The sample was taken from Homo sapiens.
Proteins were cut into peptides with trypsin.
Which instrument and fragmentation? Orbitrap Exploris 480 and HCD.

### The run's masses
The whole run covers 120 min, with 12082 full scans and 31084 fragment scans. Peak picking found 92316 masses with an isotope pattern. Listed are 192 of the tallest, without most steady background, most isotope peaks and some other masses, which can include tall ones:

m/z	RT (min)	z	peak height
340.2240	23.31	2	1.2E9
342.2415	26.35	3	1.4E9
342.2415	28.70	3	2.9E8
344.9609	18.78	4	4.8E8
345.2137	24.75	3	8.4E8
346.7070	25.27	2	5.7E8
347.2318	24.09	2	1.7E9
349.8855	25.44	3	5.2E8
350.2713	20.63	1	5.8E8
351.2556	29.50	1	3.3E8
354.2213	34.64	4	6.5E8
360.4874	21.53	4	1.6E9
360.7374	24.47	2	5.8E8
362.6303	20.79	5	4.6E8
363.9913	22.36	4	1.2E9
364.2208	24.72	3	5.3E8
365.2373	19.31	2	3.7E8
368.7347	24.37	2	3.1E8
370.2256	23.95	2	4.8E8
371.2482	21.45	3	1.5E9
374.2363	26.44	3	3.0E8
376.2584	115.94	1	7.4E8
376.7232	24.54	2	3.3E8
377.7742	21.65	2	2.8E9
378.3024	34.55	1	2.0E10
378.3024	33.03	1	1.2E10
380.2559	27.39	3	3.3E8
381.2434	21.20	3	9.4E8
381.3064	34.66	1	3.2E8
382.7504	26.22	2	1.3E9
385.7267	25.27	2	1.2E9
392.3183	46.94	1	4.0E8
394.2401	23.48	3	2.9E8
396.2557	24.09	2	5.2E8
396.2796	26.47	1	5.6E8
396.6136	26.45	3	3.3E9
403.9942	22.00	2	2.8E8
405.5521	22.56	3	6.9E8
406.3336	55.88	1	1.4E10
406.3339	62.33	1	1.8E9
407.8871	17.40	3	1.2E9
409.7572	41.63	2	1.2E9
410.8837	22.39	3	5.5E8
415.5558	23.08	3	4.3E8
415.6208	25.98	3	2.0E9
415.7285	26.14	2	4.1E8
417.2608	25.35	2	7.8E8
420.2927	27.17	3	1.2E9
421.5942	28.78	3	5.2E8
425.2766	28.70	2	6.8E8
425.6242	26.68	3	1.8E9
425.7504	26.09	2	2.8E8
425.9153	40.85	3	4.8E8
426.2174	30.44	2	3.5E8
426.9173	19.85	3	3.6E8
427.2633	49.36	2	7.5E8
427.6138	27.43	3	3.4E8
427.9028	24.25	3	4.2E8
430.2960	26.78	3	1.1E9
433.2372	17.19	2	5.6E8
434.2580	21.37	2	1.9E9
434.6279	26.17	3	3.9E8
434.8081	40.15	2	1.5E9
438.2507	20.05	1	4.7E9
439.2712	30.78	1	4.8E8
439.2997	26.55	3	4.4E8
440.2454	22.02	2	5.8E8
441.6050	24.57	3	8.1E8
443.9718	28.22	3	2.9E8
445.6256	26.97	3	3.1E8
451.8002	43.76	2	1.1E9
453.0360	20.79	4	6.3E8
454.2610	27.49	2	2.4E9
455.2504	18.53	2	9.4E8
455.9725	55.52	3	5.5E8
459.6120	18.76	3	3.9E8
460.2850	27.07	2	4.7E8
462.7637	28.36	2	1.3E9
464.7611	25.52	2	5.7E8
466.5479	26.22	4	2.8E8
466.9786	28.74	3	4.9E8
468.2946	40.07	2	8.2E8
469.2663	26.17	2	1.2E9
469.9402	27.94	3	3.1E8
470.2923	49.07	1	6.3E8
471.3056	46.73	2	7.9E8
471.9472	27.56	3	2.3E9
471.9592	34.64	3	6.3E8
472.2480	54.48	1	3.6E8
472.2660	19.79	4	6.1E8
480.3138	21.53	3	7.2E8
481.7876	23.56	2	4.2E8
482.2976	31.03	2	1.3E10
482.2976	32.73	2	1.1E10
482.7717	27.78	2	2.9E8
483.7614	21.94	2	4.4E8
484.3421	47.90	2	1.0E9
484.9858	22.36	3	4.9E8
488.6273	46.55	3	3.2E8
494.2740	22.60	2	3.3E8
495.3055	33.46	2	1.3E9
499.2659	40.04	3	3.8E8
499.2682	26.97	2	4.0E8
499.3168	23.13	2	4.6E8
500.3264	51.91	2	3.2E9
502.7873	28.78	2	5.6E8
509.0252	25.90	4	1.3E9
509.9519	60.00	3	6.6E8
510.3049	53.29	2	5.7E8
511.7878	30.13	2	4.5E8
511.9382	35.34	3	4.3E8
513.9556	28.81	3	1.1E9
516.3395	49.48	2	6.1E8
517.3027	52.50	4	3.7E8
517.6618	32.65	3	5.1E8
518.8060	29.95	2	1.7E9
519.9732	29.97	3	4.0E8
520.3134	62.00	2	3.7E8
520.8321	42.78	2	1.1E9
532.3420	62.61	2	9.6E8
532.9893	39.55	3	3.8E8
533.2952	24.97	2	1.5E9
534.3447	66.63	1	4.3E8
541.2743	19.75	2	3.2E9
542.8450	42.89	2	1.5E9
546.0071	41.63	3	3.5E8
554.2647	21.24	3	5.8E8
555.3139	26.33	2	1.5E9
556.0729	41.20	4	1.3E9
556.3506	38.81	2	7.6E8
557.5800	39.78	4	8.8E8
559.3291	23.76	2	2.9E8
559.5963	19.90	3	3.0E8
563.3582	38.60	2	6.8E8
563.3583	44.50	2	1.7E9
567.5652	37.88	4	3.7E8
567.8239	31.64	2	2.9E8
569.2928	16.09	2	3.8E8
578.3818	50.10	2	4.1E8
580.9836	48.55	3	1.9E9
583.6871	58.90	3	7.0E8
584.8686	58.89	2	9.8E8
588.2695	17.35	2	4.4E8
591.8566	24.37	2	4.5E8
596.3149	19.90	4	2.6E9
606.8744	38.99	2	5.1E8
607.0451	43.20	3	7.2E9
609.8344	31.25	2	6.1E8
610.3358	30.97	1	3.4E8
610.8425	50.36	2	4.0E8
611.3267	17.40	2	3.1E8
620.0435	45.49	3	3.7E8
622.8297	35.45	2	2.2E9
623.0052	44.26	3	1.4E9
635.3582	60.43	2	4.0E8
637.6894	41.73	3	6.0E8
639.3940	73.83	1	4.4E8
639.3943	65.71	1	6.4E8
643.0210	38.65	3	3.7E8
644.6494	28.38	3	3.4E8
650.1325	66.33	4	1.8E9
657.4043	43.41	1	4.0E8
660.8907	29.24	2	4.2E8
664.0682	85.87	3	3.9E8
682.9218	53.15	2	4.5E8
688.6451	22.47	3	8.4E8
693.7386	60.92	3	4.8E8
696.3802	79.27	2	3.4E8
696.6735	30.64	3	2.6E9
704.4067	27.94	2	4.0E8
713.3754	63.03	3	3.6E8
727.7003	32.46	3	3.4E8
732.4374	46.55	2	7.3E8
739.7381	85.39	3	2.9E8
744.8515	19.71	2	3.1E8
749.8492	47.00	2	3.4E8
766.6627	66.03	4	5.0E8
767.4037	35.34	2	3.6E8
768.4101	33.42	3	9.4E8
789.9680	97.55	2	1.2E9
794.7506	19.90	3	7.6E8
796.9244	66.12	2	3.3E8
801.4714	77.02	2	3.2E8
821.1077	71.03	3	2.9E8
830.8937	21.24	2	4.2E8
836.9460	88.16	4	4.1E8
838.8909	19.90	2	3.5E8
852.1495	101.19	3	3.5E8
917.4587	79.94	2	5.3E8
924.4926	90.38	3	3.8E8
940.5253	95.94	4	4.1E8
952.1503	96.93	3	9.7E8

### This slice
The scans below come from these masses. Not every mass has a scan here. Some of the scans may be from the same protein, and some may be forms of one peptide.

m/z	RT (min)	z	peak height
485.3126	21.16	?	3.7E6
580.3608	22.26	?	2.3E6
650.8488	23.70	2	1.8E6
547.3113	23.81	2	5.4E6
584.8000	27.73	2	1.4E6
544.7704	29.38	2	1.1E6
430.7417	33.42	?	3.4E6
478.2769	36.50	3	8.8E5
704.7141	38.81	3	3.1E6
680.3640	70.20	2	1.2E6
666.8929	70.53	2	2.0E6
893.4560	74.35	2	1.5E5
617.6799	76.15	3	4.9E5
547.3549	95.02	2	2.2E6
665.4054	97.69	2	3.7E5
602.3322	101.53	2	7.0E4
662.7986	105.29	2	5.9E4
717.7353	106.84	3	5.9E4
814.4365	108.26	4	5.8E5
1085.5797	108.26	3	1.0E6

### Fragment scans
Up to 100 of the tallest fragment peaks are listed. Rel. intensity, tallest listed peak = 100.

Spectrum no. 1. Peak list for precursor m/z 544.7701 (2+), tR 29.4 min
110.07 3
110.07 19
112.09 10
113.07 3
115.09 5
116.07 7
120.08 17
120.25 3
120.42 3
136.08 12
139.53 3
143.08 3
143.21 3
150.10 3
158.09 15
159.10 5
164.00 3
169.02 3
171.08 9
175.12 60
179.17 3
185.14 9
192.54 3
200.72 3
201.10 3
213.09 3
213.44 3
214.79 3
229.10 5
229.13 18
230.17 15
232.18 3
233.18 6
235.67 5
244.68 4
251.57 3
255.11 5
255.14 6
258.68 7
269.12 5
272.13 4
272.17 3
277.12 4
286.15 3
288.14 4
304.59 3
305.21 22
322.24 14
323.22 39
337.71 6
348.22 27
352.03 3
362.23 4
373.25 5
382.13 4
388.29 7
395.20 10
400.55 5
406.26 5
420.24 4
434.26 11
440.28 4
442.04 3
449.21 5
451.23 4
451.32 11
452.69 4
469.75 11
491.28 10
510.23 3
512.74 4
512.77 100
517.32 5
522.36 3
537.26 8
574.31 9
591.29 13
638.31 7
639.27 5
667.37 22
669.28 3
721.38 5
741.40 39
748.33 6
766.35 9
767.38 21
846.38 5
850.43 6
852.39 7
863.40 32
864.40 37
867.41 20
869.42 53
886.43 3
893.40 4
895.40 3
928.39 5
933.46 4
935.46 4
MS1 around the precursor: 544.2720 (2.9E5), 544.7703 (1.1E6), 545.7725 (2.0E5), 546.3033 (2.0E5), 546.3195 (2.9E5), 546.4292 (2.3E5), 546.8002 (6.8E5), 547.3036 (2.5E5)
Ranked matches: no confident match

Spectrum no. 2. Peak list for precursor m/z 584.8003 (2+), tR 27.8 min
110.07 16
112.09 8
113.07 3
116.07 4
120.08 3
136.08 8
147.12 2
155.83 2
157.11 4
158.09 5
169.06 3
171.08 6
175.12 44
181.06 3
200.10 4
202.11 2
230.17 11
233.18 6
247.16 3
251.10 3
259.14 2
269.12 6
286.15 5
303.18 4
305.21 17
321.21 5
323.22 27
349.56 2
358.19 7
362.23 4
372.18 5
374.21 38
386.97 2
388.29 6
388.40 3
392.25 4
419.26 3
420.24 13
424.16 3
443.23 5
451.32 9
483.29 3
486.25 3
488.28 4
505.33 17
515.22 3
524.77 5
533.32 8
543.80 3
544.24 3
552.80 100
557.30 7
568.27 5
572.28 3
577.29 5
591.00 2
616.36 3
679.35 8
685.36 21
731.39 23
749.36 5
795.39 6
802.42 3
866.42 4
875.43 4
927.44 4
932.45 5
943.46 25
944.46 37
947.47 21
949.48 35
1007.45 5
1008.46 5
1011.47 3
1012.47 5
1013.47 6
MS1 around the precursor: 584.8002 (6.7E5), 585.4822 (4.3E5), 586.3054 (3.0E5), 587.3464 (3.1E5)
Ranked matches:
#1 (tmtpro)-DIM(ox)DAQR, 98%
Source protein: Signal recognition particle receptor subunit alpha (SRPRA, P08240)
Fragment ions: 552.80 is precursor-CH4SO++, 175.12 is y1+, 374.21 is y3+, 731.39 is b4-CH4SO+, 685.36 is y6-CH4SO+, 305.21 is intact tag, 505.33 is a2+, 420.24 is b1+, 533.32 is b2+, 112.09 is Imm-R-NH3, 795.39 is b4+, 749.36 is y6+, 286.15 is y2-NH3+, 158.09 is y1-NH3+, 157.11 is y1-H2O+, 392.25 is a1+, 866.42 is b5+, 303.18 is y2+, 802.42 is b5-CH4SO+, 572.28 is y5-CH4SO+, 616.36 is b3-CH4SO+

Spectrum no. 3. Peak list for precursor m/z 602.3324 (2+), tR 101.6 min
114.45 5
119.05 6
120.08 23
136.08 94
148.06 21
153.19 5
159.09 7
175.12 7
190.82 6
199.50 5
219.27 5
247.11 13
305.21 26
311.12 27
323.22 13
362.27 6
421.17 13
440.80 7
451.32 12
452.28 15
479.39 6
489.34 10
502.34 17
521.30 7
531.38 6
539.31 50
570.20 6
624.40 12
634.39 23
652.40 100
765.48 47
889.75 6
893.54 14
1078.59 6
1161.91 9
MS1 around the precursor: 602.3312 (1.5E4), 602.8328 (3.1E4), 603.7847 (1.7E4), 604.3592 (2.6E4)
Ranked matches:
#1 (tmtpro)-FSLLQYE, 99%
Source protein: Adenine phosphoribosyltransferase (APRT, P07741)
Fragment ions: 652.40 is b3+, 136.08 is Imm-Y, 539.31 is b2+, 765.48 is b4+, 311.12 is y2+, 305.21 is intact tag, 634.39 is b3-H2O+, 120.08 is Imm-F, 148.06 is y1+, 452.28 is b1+, 893.54 is b5+, 421.17 is y3-H2O+, 624.40 is a3+, 521.30 is b2-H2O+

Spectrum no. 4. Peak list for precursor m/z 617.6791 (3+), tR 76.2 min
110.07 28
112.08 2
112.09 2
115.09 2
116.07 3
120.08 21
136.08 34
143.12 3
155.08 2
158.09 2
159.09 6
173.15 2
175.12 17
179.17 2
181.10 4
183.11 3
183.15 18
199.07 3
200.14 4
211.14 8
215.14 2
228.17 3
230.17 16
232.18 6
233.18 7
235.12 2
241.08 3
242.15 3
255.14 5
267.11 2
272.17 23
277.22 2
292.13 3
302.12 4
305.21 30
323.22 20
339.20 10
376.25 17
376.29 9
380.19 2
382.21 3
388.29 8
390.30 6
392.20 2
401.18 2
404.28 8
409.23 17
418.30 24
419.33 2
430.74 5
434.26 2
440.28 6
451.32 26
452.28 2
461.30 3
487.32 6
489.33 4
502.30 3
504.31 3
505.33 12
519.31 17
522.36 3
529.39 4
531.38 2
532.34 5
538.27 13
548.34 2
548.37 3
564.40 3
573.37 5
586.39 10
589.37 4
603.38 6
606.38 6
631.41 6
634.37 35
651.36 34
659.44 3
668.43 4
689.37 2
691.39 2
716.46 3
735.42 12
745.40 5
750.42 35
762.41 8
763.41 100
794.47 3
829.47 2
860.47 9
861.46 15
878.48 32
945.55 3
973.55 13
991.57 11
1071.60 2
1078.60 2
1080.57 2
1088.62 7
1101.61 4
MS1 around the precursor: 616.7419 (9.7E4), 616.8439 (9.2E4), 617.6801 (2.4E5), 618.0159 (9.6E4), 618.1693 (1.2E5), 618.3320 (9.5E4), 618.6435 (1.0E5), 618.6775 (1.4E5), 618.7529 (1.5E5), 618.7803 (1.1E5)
Ranked matches:
#1 (tmtpro)-LSEEPLQVLEHPR, 99%
Source protein: Endoplasmic reticulum aminopeptidase 1 (ERAP1, Q9NZ08)
Fragment ions: 763.41 is b4+, 750.42 is y6+, 634.37 is b3+, 651.36 is y5+, 878.48 is y7+, 305.21 is intact tag, 110.07 is Imm-H, 418.30 is b1+, 272.17 is y2+, 183.15 is internal-PL-CO, 175.12 is y1+, 409.23 is y3+, 861.46 is y7-NH3+, 538.27 is y4+, 973.55 is b6+, 735.42 is a4+, 505.33 is b2+, 991.57 is y8+, 339.20 is internal-PLQ, 860.47 is b5+, 211.14 is internal-PL, 1088.62 is y9+, 606.38 is a3+, 487.32 is b2-H2O+, 390.30 is a1+, 430.74 is y7-H2O++, 255.14 is y2-NH3+, 745.40 is b4-H2O+, 1101.61 is b7+, 945.55 is a6+, 242.15 is internal-LQ, 392.20 is y3-NH3+, 158.09 is y1-NH3+, 380.19 is internal-LEH, 235.12 is internal-HP, 1071.60 is y9-NH3+, 112.09 is Imm-R-NH3, 267.11 is internal-EH

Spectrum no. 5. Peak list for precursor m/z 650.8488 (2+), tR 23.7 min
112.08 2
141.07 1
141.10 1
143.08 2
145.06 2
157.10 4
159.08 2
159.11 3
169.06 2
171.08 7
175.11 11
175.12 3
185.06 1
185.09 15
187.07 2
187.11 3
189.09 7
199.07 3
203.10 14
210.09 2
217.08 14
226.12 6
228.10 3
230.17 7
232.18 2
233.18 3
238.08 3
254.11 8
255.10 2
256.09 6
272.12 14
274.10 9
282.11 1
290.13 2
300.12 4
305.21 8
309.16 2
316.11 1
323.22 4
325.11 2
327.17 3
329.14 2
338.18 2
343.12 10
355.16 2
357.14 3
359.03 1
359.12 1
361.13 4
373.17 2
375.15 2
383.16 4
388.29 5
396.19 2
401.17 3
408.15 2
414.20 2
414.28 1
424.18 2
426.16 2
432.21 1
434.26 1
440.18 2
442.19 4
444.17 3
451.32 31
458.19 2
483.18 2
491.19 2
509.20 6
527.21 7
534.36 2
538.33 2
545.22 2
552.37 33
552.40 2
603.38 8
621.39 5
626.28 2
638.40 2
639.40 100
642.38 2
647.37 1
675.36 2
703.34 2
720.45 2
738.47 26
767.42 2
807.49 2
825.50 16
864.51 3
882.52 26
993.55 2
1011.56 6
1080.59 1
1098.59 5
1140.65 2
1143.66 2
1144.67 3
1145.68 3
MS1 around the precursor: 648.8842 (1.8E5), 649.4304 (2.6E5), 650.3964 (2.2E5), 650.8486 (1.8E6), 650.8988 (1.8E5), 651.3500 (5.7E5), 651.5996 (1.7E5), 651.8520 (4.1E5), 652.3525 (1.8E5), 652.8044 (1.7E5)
Ranked matches:
#1 TTSEGSVSTK(tmtpro), 99%
Source protein: Raftlin (RFTN1, Q14699)
Fragment ions: 639.40 is y3+, 552.37 is y2+, 451.32 is y1+, 738.47 is y4+, 882.52 is y6+, 825.50 is y5+, 185.09 is b2-H2O+, 203.10 is b2+, 272.12 is b3-H2O+, 217.08 is internal-SE, 175.11 is a2+, 274.10 is internal-SEG, 305.21 is intact tag, 171.08 is internal-TS-H2O, 189.09 is internal-TS, 256.09 is internal-SEG-H2O, 1011.56 is y7+, 1098.59 is y8+, 621.39 is y3-H2O+, 361.13 is internal-SEGS, 159.11 is internal-SV-CO, 401.17 is b4-H2O+, 199.07 is internal-SE-H2O, 864.51 is y6-H2O+, 187.11 is internal-SV, 534.36 is y2-H2O+, 373.17 is internal-EGSV, 458.19 is b5-H2O+, 720.45 is y4-H2O+, 187.07 is internal-EG, 545.22 is b6-H2O+, 290.13 is b3+, 145.06 is internal-GS, 169.06 is internal-EG-H2O, 375.15 is internal-TSEG, 993.55 is y7-H2O+, 159.08 is internal-EG-CO, 807.49 is y5-H2O+, 1080.59 is y8-H2O+

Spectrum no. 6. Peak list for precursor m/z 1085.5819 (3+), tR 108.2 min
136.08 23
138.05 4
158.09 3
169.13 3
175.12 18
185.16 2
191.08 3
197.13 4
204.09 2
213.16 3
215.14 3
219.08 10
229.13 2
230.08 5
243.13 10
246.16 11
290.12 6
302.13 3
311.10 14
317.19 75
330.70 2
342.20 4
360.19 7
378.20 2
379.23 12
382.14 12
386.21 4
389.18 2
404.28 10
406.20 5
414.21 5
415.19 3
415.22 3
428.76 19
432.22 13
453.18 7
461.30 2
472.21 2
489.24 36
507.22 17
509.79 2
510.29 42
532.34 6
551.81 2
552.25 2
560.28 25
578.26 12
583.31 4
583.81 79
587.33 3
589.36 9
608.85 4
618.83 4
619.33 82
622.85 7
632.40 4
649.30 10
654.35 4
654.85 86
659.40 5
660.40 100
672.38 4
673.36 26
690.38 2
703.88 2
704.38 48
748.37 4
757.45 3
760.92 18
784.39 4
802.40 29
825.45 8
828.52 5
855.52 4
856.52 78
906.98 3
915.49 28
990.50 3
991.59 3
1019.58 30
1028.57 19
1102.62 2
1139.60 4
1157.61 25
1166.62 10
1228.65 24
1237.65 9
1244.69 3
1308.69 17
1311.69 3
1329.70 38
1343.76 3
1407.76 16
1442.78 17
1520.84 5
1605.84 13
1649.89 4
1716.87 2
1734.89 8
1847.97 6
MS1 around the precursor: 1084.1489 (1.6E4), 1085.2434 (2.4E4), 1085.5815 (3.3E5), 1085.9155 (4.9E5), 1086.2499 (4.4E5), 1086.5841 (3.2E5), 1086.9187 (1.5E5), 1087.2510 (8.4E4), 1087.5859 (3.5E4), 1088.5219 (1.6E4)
Ranked matches:
#1 (tmtpro)-VGAGAPVYM(ox)AAVLEYLTAEILELAGN(deam)AAR, 99%
Source protein: Histone H2A type 2-A (H2AC18, Q6FI13) (or a close relative)
Fragment ions: 660.40 is b5+, 856.52 is b7+, 317.19 is y3+, 1329.70 is y13+, 489.24 is y5+, 1019.58 is b8+, 802.40 is y8+, 915.49 is y9+, 673.36 is y7+, 1157.61 is y11+, 560.28 is y6+, 1228.65 is y12+, 136.08 is Imm-Y, 1028.57 is y10+, 175.12 is y1+, 1308.69 is b11+, 507.22 is internal-PVYM(ox), 1442.78 is y14+, 1407.76 is b12+, 311.10 is internal-YM(ox), 432.22 is y4+, 1605.84 is y15+, 382.14 is internal-YM(ox)A, 578.26 is internal-PVYM(ox)A, 246.16 is y2+, 649.30 is internal-PVYM(ox)AA, 1166.62 is b9+, 243.13 is internal-LE, 404.28 is b1+, 219.08 is internal-M(ox)A, 589.36 is b4+, 1237.65 is b10+, 1734.89 is y16+, 453.18 is internal-YM(ox)AA, 360.19 is internal-PVY, 290.12 is internal-M(ox)AA, 532.34 is b3+, 1847.97 is y17+, 828.52 is a7+, 1520.84 is b13+, 414.21 is y4-H2O+, 406.20 is internal-LEY, 1139.60 is y11-H2O+, 197.13 is internal-PV, 342.20 is internal-VLE, 632.40 is a5+, 784.39 is y8-H2O+, 1649.89 is b14+, 213.16 is internal-VL, 215.14 is internal-LT, 169.13 is internal-PV-CO, 1311.69 is y13-H2O+, 1244.69 is b11-CH4SO+, 1343.76 is b12-CH4SO+, 302.13 is internal-TAE, 158.09 is y1-NH3+, 191.08 is internal-M(ox)A-CO, 757.45 is b6+, 991.59 is a8+, 415.19 is y4-NH3+, 415.22 is internal-LTAE, 1102.62 is b9-CH4SO+, 229.13 is y2-NH3+, 185.16 is internal-VL-CO, 389.18 is internal-M(ox)AAV, 472.21 is y5-NH3+, 378.20 is internal-YLT, 461.30 is b2+, 1716.87 is y16-H2O+

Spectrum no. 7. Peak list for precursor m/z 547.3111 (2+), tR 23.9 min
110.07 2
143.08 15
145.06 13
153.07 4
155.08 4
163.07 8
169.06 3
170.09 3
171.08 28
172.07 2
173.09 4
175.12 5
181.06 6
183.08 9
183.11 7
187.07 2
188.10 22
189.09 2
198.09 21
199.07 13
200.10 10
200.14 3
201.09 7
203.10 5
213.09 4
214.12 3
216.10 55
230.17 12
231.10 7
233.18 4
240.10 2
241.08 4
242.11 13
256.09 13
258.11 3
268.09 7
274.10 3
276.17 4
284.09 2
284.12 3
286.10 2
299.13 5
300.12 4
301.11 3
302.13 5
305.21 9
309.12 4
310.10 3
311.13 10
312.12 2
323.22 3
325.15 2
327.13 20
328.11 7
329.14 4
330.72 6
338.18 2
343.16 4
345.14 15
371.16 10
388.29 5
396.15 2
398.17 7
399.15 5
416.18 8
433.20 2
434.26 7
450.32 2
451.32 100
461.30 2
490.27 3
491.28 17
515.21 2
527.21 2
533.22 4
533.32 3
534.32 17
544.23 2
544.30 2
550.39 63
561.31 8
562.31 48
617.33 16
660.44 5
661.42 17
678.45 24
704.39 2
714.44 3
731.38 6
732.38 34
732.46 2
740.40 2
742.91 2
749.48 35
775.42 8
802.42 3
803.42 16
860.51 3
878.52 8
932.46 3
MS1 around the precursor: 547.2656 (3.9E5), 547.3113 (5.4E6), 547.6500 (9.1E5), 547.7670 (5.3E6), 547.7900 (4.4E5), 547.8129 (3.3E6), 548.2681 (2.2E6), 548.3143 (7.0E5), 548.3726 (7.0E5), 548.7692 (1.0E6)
Ranked matches:
#1 NTEAQVK(tmtpro), 98%
Source protein: Synemin (SYNM, O15061)
Fragment ions: 451.32 is y1+, 550.39 is y2+, 216.10 is b2+, 749.48 is y4+, 678.45 is y3+, 188.10 is a2+, 198.09 is b2-H2O+, 327.13 is b3-H2O+, 661.42 is y3-NH3+, 345.14 is b3+, 199.07 is b2-NH3+, 311.13 is internal-EAQ-H2O, 200.10 is internal-AQ, 305.21 is intact tag, 183.08 is internal-EA-H2O, 878.52 is y5+, 416.18 is b4+, 398.17 is b4-H2O+, 231.10 is internal-TE, 201.09 is internal-EA, 328.11 is b3-NH3+, 660.44 is y3-H2O+, 302.13 is internal-TEA, 399.15 is b4-NH3+, 203.10 is internal-TE-CO, 173.09 is internal-EA-CO, 329.14 is internal-EAQ, 213.09 is internal-TE-H2O, 860.51 is y5-H2O+, 284.12 is internal-TEA-H2O, 732.46 is y4-NH3+, 527.21 is b5-NH3+, 544.23 is b5+

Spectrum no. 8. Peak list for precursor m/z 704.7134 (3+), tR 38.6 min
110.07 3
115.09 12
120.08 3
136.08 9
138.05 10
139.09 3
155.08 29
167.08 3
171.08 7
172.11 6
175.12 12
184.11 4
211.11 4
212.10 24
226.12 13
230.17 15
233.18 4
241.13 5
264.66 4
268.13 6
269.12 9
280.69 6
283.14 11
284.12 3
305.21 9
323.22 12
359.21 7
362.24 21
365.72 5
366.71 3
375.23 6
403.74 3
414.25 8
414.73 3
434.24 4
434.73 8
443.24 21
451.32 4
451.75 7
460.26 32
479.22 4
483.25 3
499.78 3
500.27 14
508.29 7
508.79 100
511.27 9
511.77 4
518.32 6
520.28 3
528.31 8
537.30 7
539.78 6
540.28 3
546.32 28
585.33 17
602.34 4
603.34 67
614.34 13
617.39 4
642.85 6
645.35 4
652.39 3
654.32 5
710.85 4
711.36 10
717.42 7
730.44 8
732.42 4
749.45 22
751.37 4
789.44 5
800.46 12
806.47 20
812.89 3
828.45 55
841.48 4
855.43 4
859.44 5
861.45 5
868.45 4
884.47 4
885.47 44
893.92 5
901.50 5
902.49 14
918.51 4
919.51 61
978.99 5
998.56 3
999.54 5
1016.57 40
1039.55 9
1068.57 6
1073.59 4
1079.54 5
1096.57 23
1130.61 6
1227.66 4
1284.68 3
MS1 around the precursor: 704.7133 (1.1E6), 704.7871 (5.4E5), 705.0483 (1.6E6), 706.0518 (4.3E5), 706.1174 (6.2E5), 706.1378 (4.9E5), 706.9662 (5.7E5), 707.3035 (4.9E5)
Ranked matches: unidentified

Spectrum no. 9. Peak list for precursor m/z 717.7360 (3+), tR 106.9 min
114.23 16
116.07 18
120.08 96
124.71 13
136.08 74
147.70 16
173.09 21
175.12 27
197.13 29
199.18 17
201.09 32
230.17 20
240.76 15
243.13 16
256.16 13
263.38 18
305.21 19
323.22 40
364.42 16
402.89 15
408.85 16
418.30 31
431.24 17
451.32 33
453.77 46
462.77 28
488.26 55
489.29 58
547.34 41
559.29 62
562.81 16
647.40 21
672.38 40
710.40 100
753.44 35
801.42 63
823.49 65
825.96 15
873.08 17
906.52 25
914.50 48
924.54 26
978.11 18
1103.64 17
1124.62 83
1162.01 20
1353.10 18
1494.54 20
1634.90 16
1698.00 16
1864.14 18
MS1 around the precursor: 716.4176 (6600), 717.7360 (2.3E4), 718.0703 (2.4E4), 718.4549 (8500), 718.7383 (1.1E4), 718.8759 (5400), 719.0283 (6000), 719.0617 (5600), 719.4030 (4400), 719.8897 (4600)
Ranked matches:
#1 (tmtpro)-LEYLTAEILELAGNAAR, 99%
Source protein: Histone H2A type 2-A (H2AC18, Q6FI13) (or a close relative)
Fragment ions: 710.40 is b3+, 1124.62 is b7+, 136.08 is Imm-Y, 823.49 is b4+, 801.42 is y8+, 559.29 is y6+, 488.26 is y5+, 914.50 is y9+, 547.34 is b2+, 672.38 is y7+, 201.09 is internal-AE, 418.30 is b1+, 175.12 is y1+, 924.54 is b5+, 906.52 is b5-H2O+, 173.09 is internal-TA, 305.21 is intact tag, 431.24 is y4+, 243.13 is internal-EI

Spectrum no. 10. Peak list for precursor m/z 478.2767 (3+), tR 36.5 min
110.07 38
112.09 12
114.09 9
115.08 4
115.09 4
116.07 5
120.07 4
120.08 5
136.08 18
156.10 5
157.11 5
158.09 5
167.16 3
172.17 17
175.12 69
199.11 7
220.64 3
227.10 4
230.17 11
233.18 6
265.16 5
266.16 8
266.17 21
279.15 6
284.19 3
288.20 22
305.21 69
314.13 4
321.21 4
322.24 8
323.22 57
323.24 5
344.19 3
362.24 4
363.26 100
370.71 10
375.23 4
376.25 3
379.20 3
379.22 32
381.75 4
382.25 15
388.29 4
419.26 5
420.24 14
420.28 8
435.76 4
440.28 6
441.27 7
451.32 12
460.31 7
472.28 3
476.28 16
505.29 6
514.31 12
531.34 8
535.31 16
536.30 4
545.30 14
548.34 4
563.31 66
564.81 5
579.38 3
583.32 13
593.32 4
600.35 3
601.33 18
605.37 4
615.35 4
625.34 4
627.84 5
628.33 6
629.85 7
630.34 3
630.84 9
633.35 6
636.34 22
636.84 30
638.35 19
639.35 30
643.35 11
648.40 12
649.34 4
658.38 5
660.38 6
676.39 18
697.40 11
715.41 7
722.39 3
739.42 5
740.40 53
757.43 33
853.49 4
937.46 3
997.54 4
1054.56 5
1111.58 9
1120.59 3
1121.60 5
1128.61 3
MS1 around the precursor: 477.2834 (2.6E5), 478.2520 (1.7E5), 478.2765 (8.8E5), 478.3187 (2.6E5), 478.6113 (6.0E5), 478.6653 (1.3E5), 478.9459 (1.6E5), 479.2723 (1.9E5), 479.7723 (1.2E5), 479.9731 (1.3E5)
Ranked matches:
#1 (tmtpro)-GGGSLPESLRR, 99%
Source protein: UDP-glucose 4-epimerase (GALE, Q14376)
Fragment ions: 305.21 is intact tag, 175.12 is y1+, 563.31 is b4+, 740.40 is y6-NH3+, 757.43 is y6+, 379.22 is y6++, 266.17 is y4++, 676.39 is b5+, 476.28 is b3+, 535.31 is a4+, 545.30 is b4-H2O+, 583.32 is internal-PESLR, 112.09 is Imm-R-NH3, 648.40 is a5+, 514.31 is y4-NH3+, 643.35 is y5-NH3+, 370.71 is y6-NH3++, 531.34 is y4+, 629.85 is b10++, 660.38 is y5+, 1054.56 is y10-NH3+, 419.26 is b2+, 158.09 is y1-NH3+, 658.38 is b5-H2O+, 739.42 is y6-H2O+, 157.11 is y1-H2O+, 997.54 is y9-NH3+, 536.30 is y10++, 362.24 is b1+, 314.13 is internal-PES, 853.49 is y7-NH3+, 435.76 is y7++, 472.28 is precursor-H2O+++

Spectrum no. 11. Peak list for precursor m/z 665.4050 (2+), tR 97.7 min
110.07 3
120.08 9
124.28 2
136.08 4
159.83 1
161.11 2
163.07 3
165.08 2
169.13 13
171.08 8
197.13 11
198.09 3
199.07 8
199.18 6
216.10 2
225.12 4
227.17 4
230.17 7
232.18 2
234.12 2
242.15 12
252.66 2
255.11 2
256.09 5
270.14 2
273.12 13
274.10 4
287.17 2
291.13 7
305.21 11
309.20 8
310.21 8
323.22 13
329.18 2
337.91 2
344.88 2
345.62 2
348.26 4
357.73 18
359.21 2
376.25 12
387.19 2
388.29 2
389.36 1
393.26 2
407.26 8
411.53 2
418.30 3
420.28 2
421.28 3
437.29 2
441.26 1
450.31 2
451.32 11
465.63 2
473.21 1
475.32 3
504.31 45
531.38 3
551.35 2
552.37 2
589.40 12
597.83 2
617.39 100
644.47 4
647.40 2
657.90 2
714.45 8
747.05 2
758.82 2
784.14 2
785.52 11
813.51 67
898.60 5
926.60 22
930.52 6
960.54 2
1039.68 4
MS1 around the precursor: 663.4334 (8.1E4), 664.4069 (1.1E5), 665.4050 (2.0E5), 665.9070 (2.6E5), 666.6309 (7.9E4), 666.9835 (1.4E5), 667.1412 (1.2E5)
Ranked matches:
#1 (tmtpro)-AQLPVLLQSG, 99%
Source protein: Collagen alpha-1(XXI) chain (COL21A1, Q96P44)
Fragment ions: 617.39 is b3+, 813.51 is b5+, 504.31 is b2+, 926.60 is b6+, 169.13 is internal-PV-CO, 273.12 is y3-H2O+, 589.40 is a3+, 242.15 is internal-QL, 376.25 is b1+, 785.52 is a5+, 197.13 is internal-PV, 305.21 is intact tag, 714.45 is b4+, 310.21 is internal-LPV, 291.13 is y3+, 199.18 is internal-LL-CO, 898.60 is a6+, 1039.68 is b7+, 227.17 is internal-LL, 274.10 is y3-NH3+, 348.26 is a1+, 163.07 is y2+, 198.09 is internal-QS-H2O, 216.10 is internal-QS, 387.19 is y4-NH3+, 329.18 is internal-LQS, 551.35 is internal-PVLLQ

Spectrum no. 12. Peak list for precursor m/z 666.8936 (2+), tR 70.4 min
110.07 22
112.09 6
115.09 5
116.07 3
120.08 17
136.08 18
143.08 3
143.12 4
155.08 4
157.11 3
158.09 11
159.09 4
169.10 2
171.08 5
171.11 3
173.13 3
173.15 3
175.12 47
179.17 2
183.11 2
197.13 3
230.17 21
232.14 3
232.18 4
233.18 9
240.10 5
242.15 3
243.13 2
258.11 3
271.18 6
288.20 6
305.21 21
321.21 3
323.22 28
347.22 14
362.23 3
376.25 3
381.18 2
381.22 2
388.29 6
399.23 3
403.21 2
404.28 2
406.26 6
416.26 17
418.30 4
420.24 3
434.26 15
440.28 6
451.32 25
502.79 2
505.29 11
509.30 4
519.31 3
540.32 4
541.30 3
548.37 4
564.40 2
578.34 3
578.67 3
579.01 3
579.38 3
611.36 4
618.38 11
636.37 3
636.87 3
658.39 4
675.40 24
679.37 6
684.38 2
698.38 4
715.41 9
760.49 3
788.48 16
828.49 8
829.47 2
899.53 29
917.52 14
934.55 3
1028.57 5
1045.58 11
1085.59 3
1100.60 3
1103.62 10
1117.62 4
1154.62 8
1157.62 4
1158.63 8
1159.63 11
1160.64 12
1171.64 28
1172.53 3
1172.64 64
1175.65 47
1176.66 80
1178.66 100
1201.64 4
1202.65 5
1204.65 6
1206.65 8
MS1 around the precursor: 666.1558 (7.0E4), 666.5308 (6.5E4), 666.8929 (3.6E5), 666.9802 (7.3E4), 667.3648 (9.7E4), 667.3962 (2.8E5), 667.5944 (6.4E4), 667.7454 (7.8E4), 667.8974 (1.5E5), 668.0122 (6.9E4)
Ranked matches:
#1 (tmtpro)-EALGLEQLR, 99%
Source protein: Synemin (SYNM, O15061)
Fragment ions: 175.12 is y1+, 899.53 is y8+, 675.40 is b4+, 305.21 is intact tag, 416.26 is y3+, 788.48 is b5+, 434.26 is b1+, 917.52 is b6+, 618.38 is b3+, 1045.58 is b7+, 158.09 is y1-NH3+, 505.29 is b2+, 715.41 is y6+, 828.49 is y7+, 288.20 is y2+, 271.18 is y2-NH3+, 112.09 is Imm-R-NH3, 406.26 is a1+, 658.39 is y5+, 698.38 is y6-NH3+, 760.49 is a5+, 242.15 is internal-ALG, 157.11 is y1-H2O+, 399.23 is y3-NH3+

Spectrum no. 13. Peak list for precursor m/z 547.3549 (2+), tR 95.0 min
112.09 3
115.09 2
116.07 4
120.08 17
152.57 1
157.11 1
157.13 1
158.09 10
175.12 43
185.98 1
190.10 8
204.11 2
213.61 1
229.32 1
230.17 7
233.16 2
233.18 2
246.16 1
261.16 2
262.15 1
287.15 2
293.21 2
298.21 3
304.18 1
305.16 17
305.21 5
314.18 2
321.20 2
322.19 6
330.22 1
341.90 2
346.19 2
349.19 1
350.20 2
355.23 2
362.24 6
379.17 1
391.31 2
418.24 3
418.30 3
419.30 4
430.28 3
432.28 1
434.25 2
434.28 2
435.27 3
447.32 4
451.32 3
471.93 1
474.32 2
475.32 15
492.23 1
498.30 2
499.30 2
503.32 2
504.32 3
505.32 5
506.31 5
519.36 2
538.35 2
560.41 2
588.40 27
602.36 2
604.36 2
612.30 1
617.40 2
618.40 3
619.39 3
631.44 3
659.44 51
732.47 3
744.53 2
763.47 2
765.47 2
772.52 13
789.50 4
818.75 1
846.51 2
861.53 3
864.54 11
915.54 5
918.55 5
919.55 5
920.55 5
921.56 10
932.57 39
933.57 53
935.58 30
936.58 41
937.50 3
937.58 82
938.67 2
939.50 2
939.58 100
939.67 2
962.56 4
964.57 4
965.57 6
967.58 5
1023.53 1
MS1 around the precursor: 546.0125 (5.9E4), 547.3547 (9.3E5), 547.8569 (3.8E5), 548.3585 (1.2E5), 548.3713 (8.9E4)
Ranked matches:
#1 (tmtpro)-GILAIFR, 99%
Source protein: Leiomodin-1 (LMOD1, P29536)
Fragment ions: 659.44 is b4+, 175.12 is y1+, 588.40 is b3+, 120.08 is Imm-F, 305.16 is y2-NH3+, 475.32 is b2+, 772.52 is b5+, 158.09 is y1-NH3+, 322.19 is y2+, 362.24 is b1+, 506.31 is y4+, 305.21 is intact tag, 447.32 is a2+, 631.44 is a4+, 418.24 is y3-NH3+, 112.09 is Imm-R-NH3, 732.47 is y6+, 298.21 is internal-ILA, 435.27 is y3+, 619.39 is y5+, 744.53 is a5+, 538.35 is precursor-H2O++, 560.41 is a3+, 602.36 is y5-NH3+, 157.11 is y1-H2O+, 304.18 is y2-H2O+

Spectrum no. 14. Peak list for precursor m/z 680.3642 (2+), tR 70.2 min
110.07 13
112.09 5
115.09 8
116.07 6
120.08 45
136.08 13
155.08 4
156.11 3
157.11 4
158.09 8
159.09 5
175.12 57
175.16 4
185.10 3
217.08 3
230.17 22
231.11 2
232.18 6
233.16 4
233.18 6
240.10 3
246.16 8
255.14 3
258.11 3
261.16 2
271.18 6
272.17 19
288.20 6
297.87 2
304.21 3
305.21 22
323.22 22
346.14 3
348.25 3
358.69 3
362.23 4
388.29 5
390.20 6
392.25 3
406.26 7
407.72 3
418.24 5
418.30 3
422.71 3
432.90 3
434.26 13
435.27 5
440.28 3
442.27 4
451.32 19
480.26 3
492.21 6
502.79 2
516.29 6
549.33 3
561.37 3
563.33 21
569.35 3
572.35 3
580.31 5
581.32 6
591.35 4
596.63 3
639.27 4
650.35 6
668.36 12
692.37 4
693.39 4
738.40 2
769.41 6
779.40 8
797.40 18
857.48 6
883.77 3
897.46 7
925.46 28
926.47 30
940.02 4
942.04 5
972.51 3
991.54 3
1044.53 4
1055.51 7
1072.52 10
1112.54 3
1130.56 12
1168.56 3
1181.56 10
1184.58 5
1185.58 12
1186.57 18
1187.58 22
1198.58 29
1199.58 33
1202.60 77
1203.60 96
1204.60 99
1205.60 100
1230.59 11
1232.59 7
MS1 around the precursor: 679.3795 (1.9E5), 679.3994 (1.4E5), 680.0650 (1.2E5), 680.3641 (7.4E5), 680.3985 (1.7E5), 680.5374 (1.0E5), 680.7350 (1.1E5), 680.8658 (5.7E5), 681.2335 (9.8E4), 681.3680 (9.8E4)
Ranked matches:
#1 (tmtpro)-EFSEQFIR, 99%
Source protein: Collagen alpha-1(XXI) chain (COL21A1, Q96P44)
Fragment ions: 175.12 is y1+, 120.08 is Imm-F, 926.47 is y7+, 925.46 is b5+, 305.21 is intact tag, 563.33 is y4+, 797.40 is b4+, 434.26 is b1+, 668.36 is b3+, 1072.52 is b6+, 158.09 is y1-NH3+, 779.40 is y6+, 897.46 is a5+, 1055.51 is b6-NH3+, 406.26 is a1+, 492.21 is internal-FSEQ, 288.20 is y2+, 581.32 is b2+, 769.41 is a4+, 650.35 is b3-H2O+, 271.18 is y2-NH3+, 112.09 is Imm-R-NH3, 435.27 is y3+, 418.24 is y3-NH3+, 1044.53 is a6+, 157.11 is y1-H2O+, 692.37 is y5+

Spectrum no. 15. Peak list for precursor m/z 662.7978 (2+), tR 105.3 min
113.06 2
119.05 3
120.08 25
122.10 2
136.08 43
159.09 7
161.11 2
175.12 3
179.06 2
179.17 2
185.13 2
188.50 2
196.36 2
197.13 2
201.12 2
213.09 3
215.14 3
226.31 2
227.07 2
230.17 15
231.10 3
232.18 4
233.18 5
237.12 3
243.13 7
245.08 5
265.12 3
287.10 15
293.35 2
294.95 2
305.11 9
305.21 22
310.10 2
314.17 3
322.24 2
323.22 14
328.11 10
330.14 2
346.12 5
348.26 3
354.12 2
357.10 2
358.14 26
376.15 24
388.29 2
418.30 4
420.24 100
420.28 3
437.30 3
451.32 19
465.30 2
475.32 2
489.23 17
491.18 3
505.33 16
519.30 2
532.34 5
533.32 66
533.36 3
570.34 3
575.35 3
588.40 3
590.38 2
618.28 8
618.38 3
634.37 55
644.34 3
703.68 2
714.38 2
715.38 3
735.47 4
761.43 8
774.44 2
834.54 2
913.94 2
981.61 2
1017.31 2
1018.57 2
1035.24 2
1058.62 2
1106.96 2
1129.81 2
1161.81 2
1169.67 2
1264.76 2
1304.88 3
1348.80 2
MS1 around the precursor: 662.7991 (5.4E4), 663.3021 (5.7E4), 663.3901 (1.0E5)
Ranked matches: no reliable match

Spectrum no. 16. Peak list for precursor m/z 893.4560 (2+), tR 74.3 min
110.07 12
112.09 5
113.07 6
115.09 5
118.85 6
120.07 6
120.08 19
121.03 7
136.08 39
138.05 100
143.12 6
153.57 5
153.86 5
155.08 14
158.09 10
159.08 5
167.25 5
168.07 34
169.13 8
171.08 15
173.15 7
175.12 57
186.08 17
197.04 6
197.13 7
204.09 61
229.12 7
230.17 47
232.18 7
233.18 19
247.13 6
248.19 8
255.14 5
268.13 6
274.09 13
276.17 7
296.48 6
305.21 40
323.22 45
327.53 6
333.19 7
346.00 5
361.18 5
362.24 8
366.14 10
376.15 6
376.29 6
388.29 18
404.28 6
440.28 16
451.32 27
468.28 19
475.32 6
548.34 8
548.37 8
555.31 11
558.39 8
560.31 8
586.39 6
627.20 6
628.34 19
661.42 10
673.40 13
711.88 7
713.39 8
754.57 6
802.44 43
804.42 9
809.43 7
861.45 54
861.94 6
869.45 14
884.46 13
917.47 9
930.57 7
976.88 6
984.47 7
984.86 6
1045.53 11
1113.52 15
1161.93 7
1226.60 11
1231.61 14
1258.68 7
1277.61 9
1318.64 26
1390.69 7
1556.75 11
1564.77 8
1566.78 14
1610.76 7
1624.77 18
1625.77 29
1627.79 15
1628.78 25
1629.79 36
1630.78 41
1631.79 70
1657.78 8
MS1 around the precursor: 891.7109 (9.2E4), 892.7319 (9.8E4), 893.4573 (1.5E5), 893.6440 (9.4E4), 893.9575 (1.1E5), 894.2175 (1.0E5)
Ranked matches:
#1 (tmtpro)-YSWQDEIVQGTR, 99%
Source protein: Synemin (SYNM, O15061)
Fragment ions: 175.12 is y1+, 802.44 is y7+, 305.21 is intact tag, 136.08 is Imm-Y, 1318.64 is y11+, 468.28 is b1+, 440.28 is a1+, 1113.52 is b6+, 1231.61 is y10+, 869.45 is b4+, 884.46 is precursor-H2O++, 673.40 is y6+, 1226.60 is b7+, 1045.53 is y9+, 555.31 is b2+, 158.09 is y1-NH3+, 917.47 is y8+, 560.31 is y5+, 713.39 is a3+, 984.47 is b5+, 333.19 is y3+, 276.17 is y2+, 112.09 is Imm-R-NH3

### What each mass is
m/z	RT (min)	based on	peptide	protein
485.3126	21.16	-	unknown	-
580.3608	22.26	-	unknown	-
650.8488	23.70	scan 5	TTSEGSVSTK(tmtpro)	RFTN1
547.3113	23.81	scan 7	NTEAQVK(tmtpro)	SYNM
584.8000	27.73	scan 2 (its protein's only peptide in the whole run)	(tmtpro)-DIM(ox)DAQR	SRPRA (rests on one peptide)
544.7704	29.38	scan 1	unknown	-
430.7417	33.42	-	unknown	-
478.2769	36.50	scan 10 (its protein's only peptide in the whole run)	(tmtpro)-GGGSLPESLRR	GALE (rests on one peptide)
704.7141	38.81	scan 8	unknown	-
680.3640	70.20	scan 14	(tmtpro)-EFSEQFIR	COL21A1
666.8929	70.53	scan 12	(tmtpro)-EALGLEQLR	SYNM
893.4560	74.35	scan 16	(tmtpro)-YSWQDEIVQGTR	SYNM
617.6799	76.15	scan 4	(tmtpro)-LSEEPLQVLEHPR	ERAP1
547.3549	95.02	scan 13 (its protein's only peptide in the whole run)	(tmtpro)-GILAIFR	LMOD1 (rests on one peptide)
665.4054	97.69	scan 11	(tmtpro)-AQLPVLLQSG	COL21A1
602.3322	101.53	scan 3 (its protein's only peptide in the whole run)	(tmtpro)-FSLLQYE	APRT (rests on one peptide)
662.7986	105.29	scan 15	unknown	-
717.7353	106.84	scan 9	(tmtpro)-LEYLTAEILELAGNAAR	H2AC18 (or a close relative)
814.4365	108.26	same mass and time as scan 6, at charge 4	(tmtpro)-VGAGAPVYM(ox)AAVLEYLTAEILELAGN(deam)AAR	H2AC18 (or a close relative)
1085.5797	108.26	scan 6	(tmtpro)-VGAGAPVYM(ox)AAVLEYLTAEILELAGN(deam)AAR	H2AC18 (or a close relative)

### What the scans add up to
- Scans 6 and 9: 2 peptides of Histone H2A type 2-A (H2AC18, Q6FI13). These scans cover residues 44-72 of its 130 residues. Each could also come from a close relative.
- Scans 7, 12 and 16: 3 peptides of Synemin (SYNM, O15061). These scans cover residues 240-248, 437-443 and 863-874 of its 1565 residues.
- Scans 11 and 14: 2 peptides of Collagen alpha-1(XXI) chain (COL21A1, Q96P44). These scans cover residues 787-794 and 803-812 of its 957 residues.